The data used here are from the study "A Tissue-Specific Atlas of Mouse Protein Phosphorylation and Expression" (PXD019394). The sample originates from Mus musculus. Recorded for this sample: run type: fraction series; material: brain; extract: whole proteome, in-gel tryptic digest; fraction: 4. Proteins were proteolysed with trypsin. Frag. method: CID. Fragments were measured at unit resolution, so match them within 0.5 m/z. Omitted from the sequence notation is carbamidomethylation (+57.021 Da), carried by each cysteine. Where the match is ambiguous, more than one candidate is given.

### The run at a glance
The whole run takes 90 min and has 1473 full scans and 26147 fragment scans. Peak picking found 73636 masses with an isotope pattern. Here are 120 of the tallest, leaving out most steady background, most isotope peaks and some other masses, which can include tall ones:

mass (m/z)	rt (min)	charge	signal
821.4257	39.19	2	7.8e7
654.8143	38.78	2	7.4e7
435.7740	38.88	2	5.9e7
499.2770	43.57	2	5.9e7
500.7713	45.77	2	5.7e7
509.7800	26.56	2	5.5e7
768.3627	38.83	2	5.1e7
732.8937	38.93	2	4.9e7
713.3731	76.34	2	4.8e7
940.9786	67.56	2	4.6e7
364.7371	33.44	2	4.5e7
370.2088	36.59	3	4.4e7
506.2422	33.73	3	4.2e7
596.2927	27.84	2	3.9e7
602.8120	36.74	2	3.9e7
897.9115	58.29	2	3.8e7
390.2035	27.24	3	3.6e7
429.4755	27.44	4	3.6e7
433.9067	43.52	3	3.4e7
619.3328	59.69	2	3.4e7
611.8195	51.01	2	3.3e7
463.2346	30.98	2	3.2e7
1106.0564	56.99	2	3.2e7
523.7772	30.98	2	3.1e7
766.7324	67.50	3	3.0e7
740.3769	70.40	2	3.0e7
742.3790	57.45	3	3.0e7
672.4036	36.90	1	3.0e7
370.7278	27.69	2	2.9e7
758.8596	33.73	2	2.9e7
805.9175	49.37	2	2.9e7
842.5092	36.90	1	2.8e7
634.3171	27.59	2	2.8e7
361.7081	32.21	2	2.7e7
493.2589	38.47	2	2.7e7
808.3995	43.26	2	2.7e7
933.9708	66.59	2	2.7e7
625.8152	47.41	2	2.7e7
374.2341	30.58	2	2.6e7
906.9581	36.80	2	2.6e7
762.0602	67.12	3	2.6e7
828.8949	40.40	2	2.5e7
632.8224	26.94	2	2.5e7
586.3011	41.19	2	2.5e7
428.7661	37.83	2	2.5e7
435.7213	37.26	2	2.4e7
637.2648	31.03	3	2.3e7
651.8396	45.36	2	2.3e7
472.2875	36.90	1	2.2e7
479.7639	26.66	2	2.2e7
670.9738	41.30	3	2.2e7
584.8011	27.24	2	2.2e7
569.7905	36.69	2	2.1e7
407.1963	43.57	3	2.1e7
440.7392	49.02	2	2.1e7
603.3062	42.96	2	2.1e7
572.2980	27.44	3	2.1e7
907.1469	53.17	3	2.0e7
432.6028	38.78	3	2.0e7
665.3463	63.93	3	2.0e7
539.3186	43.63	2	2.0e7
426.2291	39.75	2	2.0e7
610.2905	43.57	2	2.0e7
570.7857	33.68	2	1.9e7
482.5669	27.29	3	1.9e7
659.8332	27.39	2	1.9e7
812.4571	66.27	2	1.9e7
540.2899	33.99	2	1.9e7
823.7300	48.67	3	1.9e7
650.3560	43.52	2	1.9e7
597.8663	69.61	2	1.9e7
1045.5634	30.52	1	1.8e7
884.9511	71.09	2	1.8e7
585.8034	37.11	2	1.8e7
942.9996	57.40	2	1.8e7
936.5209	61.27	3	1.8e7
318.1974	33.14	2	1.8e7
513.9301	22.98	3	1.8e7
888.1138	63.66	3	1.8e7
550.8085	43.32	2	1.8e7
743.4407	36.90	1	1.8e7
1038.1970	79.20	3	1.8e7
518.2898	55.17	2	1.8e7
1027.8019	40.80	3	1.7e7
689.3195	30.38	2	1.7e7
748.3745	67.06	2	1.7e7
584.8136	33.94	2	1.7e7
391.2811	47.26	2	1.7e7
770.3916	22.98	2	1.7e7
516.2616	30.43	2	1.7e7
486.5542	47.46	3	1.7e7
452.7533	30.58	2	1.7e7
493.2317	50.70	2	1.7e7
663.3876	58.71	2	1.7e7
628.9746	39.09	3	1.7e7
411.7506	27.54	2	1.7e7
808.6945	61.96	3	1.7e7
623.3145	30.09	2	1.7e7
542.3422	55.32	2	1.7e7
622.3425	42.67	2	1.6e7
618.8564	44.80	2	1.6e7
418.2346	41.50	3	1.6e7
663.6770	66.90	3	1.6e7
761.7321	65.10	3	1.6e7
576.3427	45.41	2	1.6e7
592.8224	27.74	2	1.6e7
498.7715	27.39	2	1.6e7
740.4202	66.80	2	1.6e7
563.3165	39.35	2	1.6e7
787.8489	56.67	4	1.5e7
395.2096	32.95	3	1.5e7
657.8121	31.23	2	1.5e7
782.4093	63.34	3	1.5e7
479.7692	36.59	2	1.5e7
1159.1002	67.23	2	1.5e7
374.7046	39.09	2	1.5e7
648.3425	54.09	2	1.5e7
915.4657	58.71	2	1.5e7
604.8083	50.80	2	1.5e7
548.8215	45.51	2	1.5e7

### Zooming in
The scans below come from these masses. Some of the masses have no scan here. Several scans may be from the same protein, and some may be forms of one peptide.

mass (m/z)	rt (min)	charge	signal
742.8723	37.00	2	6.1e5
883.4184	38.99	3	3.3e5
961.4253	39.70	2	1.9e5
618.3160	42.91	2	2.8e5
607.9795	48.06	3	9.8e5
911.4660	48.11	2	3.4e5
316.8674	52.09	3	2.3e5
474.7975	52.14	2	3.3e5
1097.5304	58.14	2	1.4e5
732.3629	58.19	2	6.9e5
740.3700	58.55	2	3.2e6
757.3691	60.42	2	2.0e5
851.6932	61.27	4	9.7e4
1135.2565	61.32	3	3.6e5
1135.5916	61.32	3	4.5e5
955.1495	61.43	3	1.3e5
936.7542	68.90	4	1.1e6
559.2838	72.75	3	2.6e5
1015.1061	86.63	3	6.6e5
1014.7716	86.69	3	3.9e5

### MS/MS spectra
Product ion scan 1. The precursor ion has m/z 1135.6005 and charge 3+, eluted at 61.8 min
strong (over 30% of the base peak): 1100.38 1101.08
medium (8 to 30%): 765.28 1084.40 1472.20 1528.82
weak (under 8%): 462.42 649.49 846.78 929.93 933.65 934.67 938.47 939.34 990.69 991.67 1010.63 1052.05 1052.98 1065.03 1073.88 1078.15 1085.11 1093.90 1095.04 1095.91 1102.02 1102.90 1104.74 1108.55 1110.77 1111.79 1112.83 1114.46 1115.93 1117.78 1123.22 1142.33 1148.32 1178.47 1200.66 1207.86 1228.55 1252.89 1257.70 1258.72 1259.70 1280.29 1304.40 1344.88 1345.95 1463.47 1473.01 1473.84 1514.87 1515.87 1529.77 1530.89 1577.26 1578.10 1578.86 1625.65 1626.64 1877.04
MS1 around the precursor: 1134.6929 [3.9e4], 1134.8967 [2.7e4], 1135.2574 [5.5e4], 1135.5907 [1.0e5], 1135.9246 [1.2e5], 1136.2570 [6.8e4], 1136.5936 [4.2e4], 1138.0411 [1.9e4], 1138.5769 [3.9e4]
Assignment: GPPPIPGVGKPLPPSYGTYPSSGPLGPGSTSSLER selected as M+1, 0.90
Source protein: Apoptosis-stimulating of p53 protein 1 (Ppp1r13b, Q62415)
Assigned peaks:
y9: 933.65
y10 +G: 990.69
y12 +PL: 1200.66
y13 +G: 1257.70
y16 +PSS: 1528.82
y16 2+: 765.28
y17 2+ +Y: 846.78
y30 2+: 1472.20
y33 2+ +PPI: 1625.65
b12: 1110.77
b23 2+: 1102.90
y9 iso1: 934.67
y10 iso1: 991.67
b12 iso1: 1111.79
y16 iso1: 1529.77

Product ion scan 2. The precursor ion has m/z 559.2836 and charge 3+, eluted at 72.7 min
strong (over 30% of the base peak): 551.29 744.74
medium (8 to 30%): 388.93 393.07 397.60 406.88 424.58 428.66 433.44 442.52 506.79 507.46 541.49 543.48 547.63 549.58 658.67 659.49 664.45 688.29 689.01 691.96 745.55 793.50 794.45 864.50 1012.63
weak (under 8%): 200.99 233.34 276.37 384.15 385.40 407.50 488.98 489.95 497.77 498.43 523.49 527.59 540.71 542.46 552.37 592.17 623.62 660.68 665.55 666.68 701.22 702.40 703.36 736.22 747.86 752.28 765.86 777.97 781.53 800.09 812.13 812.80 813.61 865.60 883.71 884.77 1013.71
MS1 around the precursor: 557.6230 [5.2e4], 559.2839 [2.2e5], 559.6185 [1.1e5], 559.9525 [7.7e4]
Assignment: STLLHFLAEICDEK, 0.99
Source protein: Protein diaphanous homolog 2 (Diaph2, O70566)
Assigned peaks:
y4: 551.29
y5 +I: 664.45
y6 +E: 793.50
y7 +A: 864.50
y11 2+: 688.29
y12 2+ +L: 744.74
b7 2+: 406.88
b8 +A: 883.71
b8 2+: 442.52
b9 +E: 1012.63
b9 2+: 506.79
b12-H2O 2+: 691.96
y5 iso1: 665.55
y6 iso1: 794.45
b9 iso1: 1013.71

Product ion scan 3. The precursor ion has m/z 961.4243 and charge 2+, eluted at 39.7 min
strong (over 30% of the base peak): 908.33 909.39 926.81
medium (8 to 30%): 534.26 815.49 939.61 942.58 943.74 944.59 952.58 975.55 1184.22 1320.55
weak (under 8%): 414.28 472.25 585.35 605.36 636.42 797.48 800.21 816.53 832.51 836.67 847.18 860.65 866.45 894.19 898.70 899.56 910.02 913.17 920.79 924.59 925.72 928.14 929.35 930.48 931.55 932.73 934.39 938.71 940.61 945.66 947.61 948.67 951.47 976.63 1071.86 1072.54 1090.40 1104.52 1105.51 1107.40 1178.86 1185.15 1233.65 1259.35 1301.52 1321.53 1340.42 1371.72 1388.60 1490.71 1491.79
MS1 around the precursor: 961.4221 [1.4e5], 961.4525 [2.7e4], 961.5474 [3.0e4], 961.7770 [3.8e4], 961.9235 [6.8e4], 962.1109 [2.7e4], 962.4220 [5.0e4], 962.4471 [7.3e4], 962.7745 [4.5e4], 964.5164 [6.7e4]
Assignment: QTSDGLSEECPLAGESGGK, 0.99
Source protein: Aftiphilin (Aftph, Q80WT5)
Assigned peaks:
y6: 534.26
y7 +A: 605.36
y9 +PL: 815.49
y10 +C: 975.55
y11 +E: 1104.52
y12 +E: 1233.65
y13 +S: 1320.55
y15 +GL: 1490.71
b10: 1107.40
b13 +PLA: 1388.60
y9-H2O: 797.48
b4-H2O: 414.28
b5-NH3: 472.25
b6-NH3: 585.35
b9-H2O: 929.35
b10-NH3: 1090.40
b13-NH3: 1371.72
precursor-H2O 2+: 952.58
y9 iso1: 816.53
y10 iso1: 976.63
y11 iso1: 1105.51
y13 iso1: 1321.53
y15 iso1: 1491.79

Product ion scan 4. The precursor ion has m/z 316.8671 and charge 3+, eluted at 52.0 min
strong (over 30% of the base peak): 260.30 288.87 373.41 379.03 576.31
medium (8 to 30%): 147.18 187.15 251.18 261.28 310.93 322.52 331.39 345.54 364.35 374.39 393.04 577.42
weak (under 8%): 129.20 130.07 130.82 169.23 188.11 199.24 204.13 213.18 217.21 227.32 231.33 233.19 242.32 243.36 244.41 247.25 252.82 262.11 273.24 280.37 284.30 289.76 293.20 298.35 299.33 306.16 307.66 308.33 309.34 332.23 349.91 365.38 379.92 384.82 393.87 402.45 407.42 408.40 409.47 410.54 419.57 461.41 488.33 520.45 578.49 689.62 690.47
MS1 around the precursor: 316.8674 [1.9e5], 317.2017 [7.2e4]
Assignment: DKKGFIIK, 0.99
Source protein: OTU domain-containing protein 5 (Otud5, Q3U2S4)
Assigned peaks:
y1 +K: 147.18
y2 +I: 260.30
y3 +I: 373.41
b5: 576.31
b5 2+: 288.87
b6 +I: 689.62
b6 2+: 345.54
y1-H2O: 129.20
b7-H2O 2+: 393.04
precursor-H2O 3+: 310.93
y3 iso1: 374.39
b6 iso1: 690.47

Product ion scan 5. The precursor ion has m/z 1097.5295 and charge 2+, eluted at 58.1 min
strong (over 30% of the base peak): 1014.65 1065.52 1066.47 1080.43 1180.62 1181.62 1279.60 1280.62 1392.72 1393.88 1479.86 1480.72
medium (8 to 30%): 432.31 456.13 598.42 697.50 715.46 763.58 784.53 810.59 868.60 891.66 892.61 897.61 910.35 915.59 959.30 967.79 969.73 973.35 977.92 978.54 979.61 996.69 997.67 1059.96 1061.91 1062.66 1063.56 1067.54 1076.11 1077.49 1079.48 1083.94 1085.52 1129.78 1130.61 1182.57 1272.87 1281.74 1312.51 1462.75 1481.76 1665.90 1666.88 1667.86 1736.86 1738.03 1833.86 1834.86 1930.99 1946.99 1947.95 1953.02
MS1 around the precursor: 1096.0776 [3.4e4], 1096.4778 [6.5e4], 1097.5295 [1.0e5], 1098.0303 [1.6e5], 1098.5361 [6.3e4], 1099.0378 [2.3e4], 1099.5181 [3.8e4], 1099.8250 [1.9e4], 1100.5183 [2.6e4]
Assignment: IQSEAWSLVDSSENSEAITK, 0.99
Source protein: Aftiphilin (Aftph, Q80WT5)
Assigned peaks:
y4: 432.31
y8: 891.66
y9 +S: 978.54
y10 +S: 1065.52
y11 +D: 1180.62
y12 +V: 1279.60
y13 +L: 1392.72
y14 +S: 1479.86
y15 +W: 1665.90
y16 +A: 1736.86
y18 +SE: 1953.02
b6: 715.46
b8 +SL: 915.59
b9 +V: 1014.65
b10 +D: 1129.78
b17: 1833.86
b18 +I: 1946.99
y14-NH3: 1462.75
b6-H2O: 697.50
b7-H2O: 784.53
b8-H2O: 897.61
b9-H2O: 996.69
y8 iso1: 892.61
y9 iso1: 979.61
y10 iso1: 1066.47
b10 iso1: 1130.61
y11 iso1: 1181.62
y13 iso1: 1393.88
y14 iso1: 1480.72
y15 iso1: 1666.88
b17 iso1: 1834.86
b18 iso1: 1947.95

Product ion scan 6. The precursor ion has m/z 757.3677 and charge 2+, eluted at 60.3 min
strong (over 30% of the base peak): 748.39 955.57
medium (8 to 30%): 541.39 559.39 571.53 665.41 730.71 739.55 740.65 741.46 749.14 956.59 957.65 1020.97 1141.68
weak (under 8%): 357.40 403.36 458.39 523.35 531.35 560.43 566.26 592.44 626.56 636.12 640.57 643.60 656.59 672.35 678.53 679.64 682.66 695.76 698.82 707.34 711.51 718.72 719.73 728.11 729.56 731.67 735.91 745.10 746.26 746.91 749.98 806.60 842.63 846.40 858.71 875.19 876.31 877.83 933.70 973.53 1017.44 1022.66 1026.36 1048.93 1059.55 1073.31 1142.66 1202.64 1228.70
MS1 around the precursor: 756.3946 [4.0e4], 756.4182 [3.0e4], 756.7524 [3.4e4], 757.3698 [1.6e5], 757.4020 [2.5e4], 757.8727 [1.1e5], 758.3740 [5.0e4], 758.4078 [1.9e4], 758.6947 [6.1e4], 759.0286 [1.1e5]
Assignment: LATSWPEYYIDR, 0.99
Source protein: Disheveled-associated activator of morphogenesis 2 (Daam2, Q80U19)
Assigned peaks:
y3 +IDR: 403.36
y4 +Y: 566.26
y5 +Y: 729.56
y7 +PE: 955.57
y8 +W: 1141.68
y8 2+: 571.53
y9 +S: 1228.70
y10 2+ +T: 665.41
b5: 559.39
y5-H2O: 711.51
b5-H2O: 541.39
a5: 531.35
precursor-H2O 2+: 748.39
b5 iso1: 560.43
y7 iso1: 956.59
y8 iso1: 1142.66

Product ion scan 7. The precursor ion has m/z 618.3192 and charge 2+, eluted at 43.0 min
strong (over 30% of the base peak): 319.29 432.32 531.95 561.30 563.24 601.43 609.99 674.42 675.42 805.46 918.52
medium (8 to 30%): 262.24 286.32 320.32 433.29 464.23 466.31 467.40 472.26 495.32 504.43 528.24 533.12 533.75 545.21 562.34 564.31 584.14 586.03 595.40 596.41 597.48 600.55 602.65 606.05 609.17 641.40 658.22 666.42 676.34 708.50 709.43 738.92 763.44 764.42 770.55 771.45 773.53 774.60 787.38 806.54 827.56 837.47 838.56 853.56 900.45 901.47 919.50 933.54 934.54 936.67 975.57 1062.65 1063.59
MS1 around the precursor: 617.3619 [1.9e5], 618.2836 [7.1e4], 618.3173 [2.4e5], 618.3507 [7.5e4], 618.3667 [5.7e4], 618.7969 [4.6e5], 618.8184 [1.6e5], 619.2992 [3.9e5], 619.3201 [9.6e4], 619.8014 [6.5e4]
Assignment: AVEVELEYQR, 0.99
Source protein: Disheveled-associated activator of morphogenesis 2 (Daam2, Q80U19)
Assigned peaks:
y3 +YQR: 466.31
y4 +E: 595.40
y5 +L: 708.50
y6 +E: 837.47
y7 +V: 936.67
b5: 528.24
b6 +L: 641.40
b7 +E: 770.55
b8 +Y: 933.54
y4 iso1: 596.41
b7 iso1: 771.45

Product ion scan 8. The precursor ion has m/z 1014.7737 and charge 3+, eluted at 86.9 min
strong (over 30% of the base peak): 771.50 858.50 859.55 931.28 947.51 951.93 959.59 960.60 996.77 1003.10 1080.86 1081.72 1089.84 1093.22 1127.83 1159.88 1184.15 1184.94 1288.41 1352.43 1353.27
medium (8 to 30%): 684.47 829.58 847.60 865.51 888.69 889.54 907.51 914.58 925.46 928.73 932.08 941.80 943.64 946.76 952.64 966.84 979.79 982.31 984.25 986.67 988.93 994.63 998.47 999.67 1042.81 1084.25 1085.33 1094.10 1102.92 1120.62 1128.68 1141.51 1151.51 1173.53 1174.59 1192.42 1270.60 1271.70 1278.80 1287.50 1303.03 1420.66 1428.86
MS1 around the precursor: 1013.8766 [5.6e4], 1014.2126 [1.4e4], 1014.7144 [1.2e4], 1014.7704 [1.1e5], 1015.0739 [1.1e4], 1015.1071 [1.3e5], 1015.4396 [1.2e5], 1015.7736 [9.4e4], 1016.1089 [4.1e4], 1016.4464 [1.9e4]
Assignment: SVSFEDSLFEECYFEDVTSSNTFFR, 0.90
Source protein: Synaptic vesicle glycoprotein 2A (Sv2a, Q9JIS5)
Assigned peaks:
y5: 684.47
y6 +S: 771.50
y7 +S: 858.50
y8 +T: 959.59
y10 +DV: 1173.53
y17 2+: 1089.84
y23 2+: 1428.86
b8: 865.51
b10 +FE: 1141.51
b11 +E: 1270.60
b17 2+: 1042.81
b18 2+ +T: 1093.22
b9-H2O: 994.63
b18-H2O 2+: 1084.25
b19-H2O 2+: 1127.83
b22-H2O 2+: 1278.80
b23-H2O 2+: 1352.43
y7 iso1: 859.55
y8 iso1: 960.60
b11 iso1: 1271.70

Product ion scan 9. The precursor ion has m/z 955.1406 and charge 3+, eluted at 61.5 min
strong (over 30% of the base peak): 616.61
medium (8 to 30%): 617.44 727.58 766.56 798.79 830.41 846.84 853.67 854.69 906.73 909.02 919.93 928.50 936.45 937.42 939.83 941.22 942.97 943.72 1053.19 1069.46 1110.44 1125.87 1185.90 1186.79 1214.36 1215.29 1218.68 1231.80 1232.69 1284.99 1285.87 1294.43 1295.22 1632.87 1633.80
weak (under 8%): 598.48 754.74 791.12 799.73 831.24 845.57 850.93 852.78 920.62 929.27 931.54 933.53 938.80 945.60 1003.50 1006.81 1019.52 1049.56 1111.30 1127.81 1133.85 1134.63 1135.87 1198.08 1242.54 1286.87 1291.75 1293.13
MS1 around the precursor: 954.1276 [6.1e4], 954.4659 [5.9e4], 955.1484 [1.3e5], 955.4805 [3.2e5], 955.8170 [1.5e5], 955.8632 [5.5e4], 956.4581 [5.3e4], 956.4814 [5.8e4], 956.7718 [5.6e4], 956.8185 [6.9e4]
Assignment: QDALWISTSSAGTGGAEPPALSPAPASPAR, 0.90
Source protein: Arf-GAP with GTPase, ANK repeat and PH domain-containing protein 2 (Agap2, Q3UHD9)
Assigned peaks:
y6: 598.48
y8 +PA: 766.56
y9 +S: 853.67
y13: 1231.80
y13 2+: 616.61
y19 2+: 852.78
y21 2+ +SA: 931.54
y24 2+ +STS: 1069.46
y25 2+ +I: 1125.87
y26 2+ +W: 1218.68
b6: 727.58
b17: 1632.87
b22 2+: 1049.56
b24 2+ +PA: 1133.85
y9 iso1: 854.69
y13 iso1: 1232.69
b17 iso1: 1633.80

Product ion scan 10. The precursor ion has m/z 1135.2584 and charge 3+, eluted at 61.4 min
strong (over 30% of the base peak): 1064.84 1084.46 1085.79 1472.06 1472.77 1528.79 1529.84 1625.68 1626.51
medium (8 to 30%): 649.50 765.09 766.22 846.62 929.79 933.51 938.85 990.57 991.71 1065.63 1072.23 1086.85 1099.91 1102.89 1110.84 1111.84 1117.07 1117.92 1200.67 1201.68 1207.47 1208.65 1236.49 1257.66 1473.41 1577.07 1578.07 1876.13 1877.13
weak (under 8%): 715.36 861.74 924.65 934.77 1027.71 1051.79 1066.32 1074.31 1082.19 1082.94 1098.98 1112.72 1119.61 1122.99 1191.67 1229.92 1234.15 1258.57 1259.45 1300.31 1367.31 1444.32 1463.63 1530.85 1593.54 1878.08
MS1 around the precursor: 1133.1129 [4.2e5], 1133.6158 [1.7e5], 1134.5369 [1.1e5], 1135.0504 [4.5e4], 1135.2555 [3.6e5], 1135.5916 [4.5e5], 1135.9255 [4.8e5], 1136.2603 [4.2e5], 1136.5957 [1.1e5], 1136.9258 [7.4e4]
Assignment: GPPPIPGVGKPLPPSYGTYPSSGPLGPGSTSSLER, 0.90
Source protein: Apoptosis-stimulating of p53 protein 1 (Ppp1r13b, Q62415)
Assigned peaks:
y9: 933.51
y10 +G: 990.57
y12 +PL: 1200.67
y13 +G: 1257.66
y16 +PSS: 1528.79
y16 2+: 765.09
y17 2+ +Y: 846.62
y22 2+: 1098.98
y30 2+: 1472.06
y32 2+ +PI: 1577.07
y32 3+: 1051.79
y33 2+ +P: 1625.68
b8: 715.36
b12: 1110.84
b19: 1876.13
b19 2+: 938.85
b22 2+ +PSS: 1074.31
b23 2+ +G: 1102.89
b26 2+ +PLG: 1236.49
b19-H2O 2+: 929.79
y10 iso1: 991.71
y12 iso1: 1201.68
y13 iso1: 1258.57
y16 iso1: 1529.84
b19 iso1: 1877.13

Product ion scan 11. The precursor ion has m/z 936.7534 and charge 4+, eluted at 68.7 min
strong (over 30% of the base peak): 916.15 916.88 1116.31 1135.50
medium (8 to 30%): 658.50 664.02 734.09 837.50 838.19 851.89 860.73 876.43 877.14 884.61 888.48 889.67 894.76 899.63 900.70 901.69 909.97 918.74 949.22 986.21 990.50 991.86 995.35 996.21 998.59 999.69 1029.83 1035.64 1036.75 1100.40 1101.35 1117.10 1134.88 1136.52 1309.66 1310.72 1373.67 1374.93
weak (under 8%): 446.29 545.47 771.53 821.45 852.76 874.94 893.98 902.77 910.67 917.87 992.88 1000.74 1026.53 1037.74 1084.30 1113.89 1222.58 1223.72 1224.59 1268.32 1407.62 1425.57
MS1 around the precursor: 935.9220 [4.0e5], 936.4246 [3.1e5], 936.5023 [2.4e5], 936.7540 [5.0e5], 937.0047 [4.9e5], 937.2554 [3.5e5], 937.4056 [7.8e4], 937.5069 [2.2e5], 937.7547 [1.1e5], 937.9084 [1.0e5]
Assignment: VAAVGPYIQVPSTGGFPLPGDPVKPQ[Deamidated]SLTIASSAAHGR, 0.30; else VAAVGPYIQVPSTGGFPLPGDPVKPQSLTIASSAAHGR selected as M+1, 0.05; else none of these, 0.65
Source protein: Apoptosis-stimulating of p53 protein 1 (Ppp1r13b, Q62415), if the peptide is right
Assigned peaks for the first candidate:
y18 2+: 918.74
y20 2+ +PG: 995.35
y22 2+ +PL: 1100.40
y28 2+: 1373.67
y28 3+: 916.15
y29 3+ +V: 949.22
y31 3+ +IQ: 1029.83
y33 3+ +PY: 1116.31
y34 3+ +G: 1135.50
b7: 658.50
b8 +I: 771.53
b9 +Q: 899.63
b10 +V: 998.59
b10 iso1: 999.69

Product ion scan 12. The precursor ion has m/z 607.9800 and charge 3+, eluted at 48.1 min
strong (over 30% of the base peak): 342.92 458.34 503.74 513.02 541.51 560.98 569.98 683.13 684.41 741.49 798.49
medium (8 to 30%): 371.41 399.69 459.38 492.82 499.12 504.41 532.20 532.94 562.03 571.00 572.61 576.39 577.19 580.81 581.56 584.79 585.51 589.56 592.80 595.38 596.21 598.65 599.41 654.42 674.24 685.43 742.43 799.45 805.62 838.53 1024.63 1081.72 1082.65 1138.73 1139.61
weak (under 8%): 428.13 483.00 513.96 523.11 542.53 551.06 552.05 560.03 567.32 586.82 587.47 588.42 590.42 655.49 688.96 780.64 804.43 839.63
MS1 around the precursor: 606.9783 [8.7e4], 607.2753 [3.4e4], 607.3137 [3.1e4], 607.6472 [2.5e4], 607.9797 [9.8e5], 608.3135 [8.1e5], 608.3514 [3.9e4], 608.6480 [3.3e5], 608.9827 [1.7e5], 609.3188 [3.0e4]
Assignment: RPLLSSPSWGGPEPEGR, 0.99
Source protein: Arf-GAP with GTPase, ANK repeat and PH domain-containing protein 2 (Agap2, Q3UHD9)
Assigned peaks:
y4: 458.34
y5 +E: 587.47
y6 +P: 684.41
y6 2+: 342.92
y7 +G: 741.49
y7 2+: 371.41
y8 +G: 798.49
y8 2+: 399.69
y9 2+ +W: 492.82
y11 2+ +PS: 584.79
b5: 567.32
b6 +S: 654.42
b8 +PS: 838.53
b9 +W: 1024.63
b9 2+: 513.02
b10 +G: 1081.72
b10 2+: 541.51
b11 +G: 1138.73
b11 2+: 569.98
b13 2+ +PE: 683.13
b11-H2O 2+: 560.98
y4 iso1: 459.38
b6 iso1: 655.49
y6 iso1: 685.43
y7 iso1: 742.43
y8 iso1: 799.45
b8 iso1: 839.63
b10 iso1: 1082.65
b11 iso1: 1139.61

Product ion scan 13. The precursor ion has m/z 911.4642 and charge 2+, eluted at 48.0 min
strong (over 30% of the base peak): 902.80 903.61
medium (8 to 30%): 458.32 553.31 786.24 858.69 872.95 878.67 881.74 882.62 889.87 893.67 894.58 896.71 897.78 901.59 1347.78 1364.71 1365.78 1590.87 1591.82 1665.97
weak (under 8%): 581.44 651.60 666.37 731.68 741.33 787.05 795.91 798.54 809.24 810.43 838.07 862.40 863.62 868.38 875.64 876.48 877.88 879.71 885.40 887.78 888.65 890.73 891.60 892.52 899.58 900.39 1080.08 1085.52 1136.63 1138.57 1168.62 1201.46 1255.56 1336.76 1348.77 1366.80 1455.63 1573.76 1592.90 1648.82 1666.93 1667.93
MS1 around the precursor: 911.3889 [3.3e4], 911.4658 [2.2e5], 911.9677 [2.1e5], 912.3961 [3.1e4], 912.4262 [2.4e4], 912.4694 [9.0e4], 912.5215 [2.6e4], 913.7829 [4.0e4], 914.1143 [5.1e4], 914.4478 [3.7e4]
Same neutral mass as scan 12, at another charge and at about the same time. Shared peaks include scan 12's b11, y4, y7 and y8.
Assignment: RPLLSSPSWGGPEPEGR, 0.99
Source protein: Arf-GAP with GTPase, ANK repeat and PH domain-containing protein 2 (Agap2, Q3UHD9)
Assigned peaks:
y4: 458.32
y7 +GPE: 741.33
y8 +G: 798.54
y11 +PSW: 1168.62
y12 +S: 1255.56
y14 +LS: 1455.63
y16 +PL: 1665.97
b11: 1138.57
b13 +PE: 1364.71
b15 +PE: 1590.87
y6-H2O: 666.37
y16-NH3: 1648.82
b13-NH3: 1347.78
b15-NH3: 1573.76
a13: 1336.76
precursor-H2O 2+: 902.80
b13-NH3 iso1: 1348.77
b13 iso1: 1365.78
b15 iso1: 1591.82
y16 iso1: 1666.93

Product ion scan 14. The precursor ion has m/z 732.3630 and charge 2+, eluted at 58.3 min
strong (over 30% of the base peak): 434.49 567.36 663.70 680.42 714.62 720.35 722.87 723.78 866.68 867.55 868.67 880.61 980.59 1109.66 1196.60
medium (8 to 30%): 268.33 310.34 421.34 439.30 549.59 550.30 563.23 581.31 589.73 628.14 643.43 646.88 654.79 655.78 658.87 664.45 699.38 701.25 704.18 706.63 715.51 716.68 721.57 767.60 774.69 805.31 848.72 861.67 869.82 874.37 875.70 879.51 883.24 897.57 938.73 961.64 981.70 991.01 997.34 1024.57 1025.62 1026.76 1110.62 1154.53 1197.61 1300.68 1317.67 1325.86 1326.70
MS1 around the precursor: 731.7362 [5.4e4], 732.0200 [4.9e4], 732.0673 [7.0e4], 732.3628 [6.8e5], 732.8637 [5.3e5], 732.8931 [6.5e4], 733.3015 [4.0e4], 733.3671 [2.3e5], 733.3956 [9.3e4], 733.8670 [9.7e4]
Assignment: GPLSENWIQEYK, 0.99
Source protein: Membrane-associated phosphatidylinositol transfer protein 2 (Pitpnm2, Q6ZPQ6)
Assigned peaks:
y2 +YK: 310.34
y3 +E: 439.30
y4 +Q: 567.36
y5 +I: 680.42
y6 +W: 866.68
y7 +N: 980.59
y8 +E: 1109.66
y9 +S: 1196.60
y11 2+ +PL: 704.18
b3 +GPL: 268.33
b8: 897.57
b9 +Q: 1025.62
b10 +E: 1154.53
b11 +Y: 1317.67
y4-NH3: 550.30
b6-NH3: 581.31
b8-H2O: 879.51
b11-NH3: 1300.68
precursor-H2O 2+: 723.78
y7 iso1: 981.70
b9 iso1: 1026.76
y8 iso1: 1110.62
y9 iso1: 1197.61

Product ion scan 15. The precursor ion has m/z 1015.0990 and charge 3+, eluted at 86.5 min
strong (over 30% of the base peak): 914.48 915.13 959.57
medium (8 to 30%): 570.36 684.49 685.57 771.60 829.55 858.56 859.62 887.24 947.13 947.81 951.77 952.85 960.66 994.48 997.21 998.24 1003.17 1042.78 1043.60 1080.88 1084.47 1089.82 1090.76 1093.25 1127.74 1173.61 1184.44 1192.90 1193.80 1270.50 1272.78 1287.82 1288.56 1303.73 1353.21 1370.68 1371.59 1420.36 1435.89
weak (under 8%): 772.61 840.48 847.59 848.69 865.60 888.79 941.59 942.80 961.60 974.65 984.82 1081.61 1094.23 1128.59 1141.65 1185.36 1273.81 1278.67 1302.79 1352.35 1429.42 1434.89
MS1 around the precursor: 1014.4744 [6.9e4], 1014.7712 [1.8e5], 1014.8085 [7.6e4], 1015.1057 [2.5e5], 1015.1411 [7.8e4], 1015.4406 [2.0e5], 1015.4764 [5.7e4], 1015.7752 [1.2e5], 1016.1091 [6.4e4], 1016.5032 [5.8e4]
Assignment: unknown

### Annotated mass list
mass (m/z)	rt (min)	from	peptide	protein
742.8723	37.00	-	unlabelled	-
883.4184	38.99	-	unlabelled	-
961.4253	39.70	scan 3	QTSDGLSEECPLAGESGGK	Aftph
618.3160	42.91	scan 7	AVEVELEYQR	Daam2
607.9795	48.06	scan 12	RPLLSSPSWGGPEPEGR	Agap2
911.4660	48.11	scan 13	RPLLSSPSWGGPEPEGR	Agap2
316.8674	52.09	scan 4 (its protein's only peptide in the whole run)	DKKGFIIK	Otud5 (rests on one peptide)
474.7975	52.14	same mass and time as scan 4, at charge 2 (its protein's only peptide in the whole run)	DKKGFIIK	Otud5 (rests on one peptide)
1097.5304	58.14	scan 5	IQSEAWSLVDSSENSEAITK	Aftph
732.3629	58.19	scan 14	GPLSENWIQEYK	Pitpnm2
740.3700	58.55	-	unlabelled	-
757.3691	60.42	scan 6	LATSWPEYYIDR	Daam2
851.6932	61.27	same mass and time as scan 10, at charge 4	GPPPIPGVGKPLPPSYGTYPSSGPLGPGSTSSLER	Ppp1r13b
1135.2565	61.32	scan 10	GPPPIPGVGKPLPPSYGTYPSSGPLGPGSTSSLER	Ppp1r13b
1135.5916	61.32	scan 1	GPPPIPGVGKPLPPSYGTYPSSGPLGPGSTSSLER selected as M+1	Ppp1r13b
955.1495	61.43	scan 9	QDALWISTSSAGTGGAEPPALSPAPASPAR	Agap2
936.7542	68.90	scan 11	VAAVGPYIQVPSTGGFPLPGDPVKPQ[Deamidated]SLTIASSAAHGR (only a guess)	Ppp1r13b, if the peptide is right
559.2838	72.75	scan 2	STLLHFLAEICDEK	Diaph2
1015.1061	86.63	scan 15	unlabelled	-
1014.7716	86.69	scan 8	SVSFEDSLFEECYFEDVTSSNTFFR	Sv2a

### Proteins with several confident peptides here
- Scans 3 and 5: 2 peptides of Aftiphilin (Aftph, Q80WT5). These scans cover residues 330-349 and 500-518 of its 931 residues.
- Scans 6 and 7: 2 peptides of Disheveled-associated activator of morphogenesis 2 (Daam2, Q80U19). These scans cover residues 94-105 and 938-947 of its 1115 residues.
- Scans 9, 12 and 13: 2 peptides of Arf-GAP with GTPase, ANK repeat and PH domain-containing protein 2 (Agap2, Q3UHD9). These scans cover residues 73-102 and 142-158 of its 1186 residues.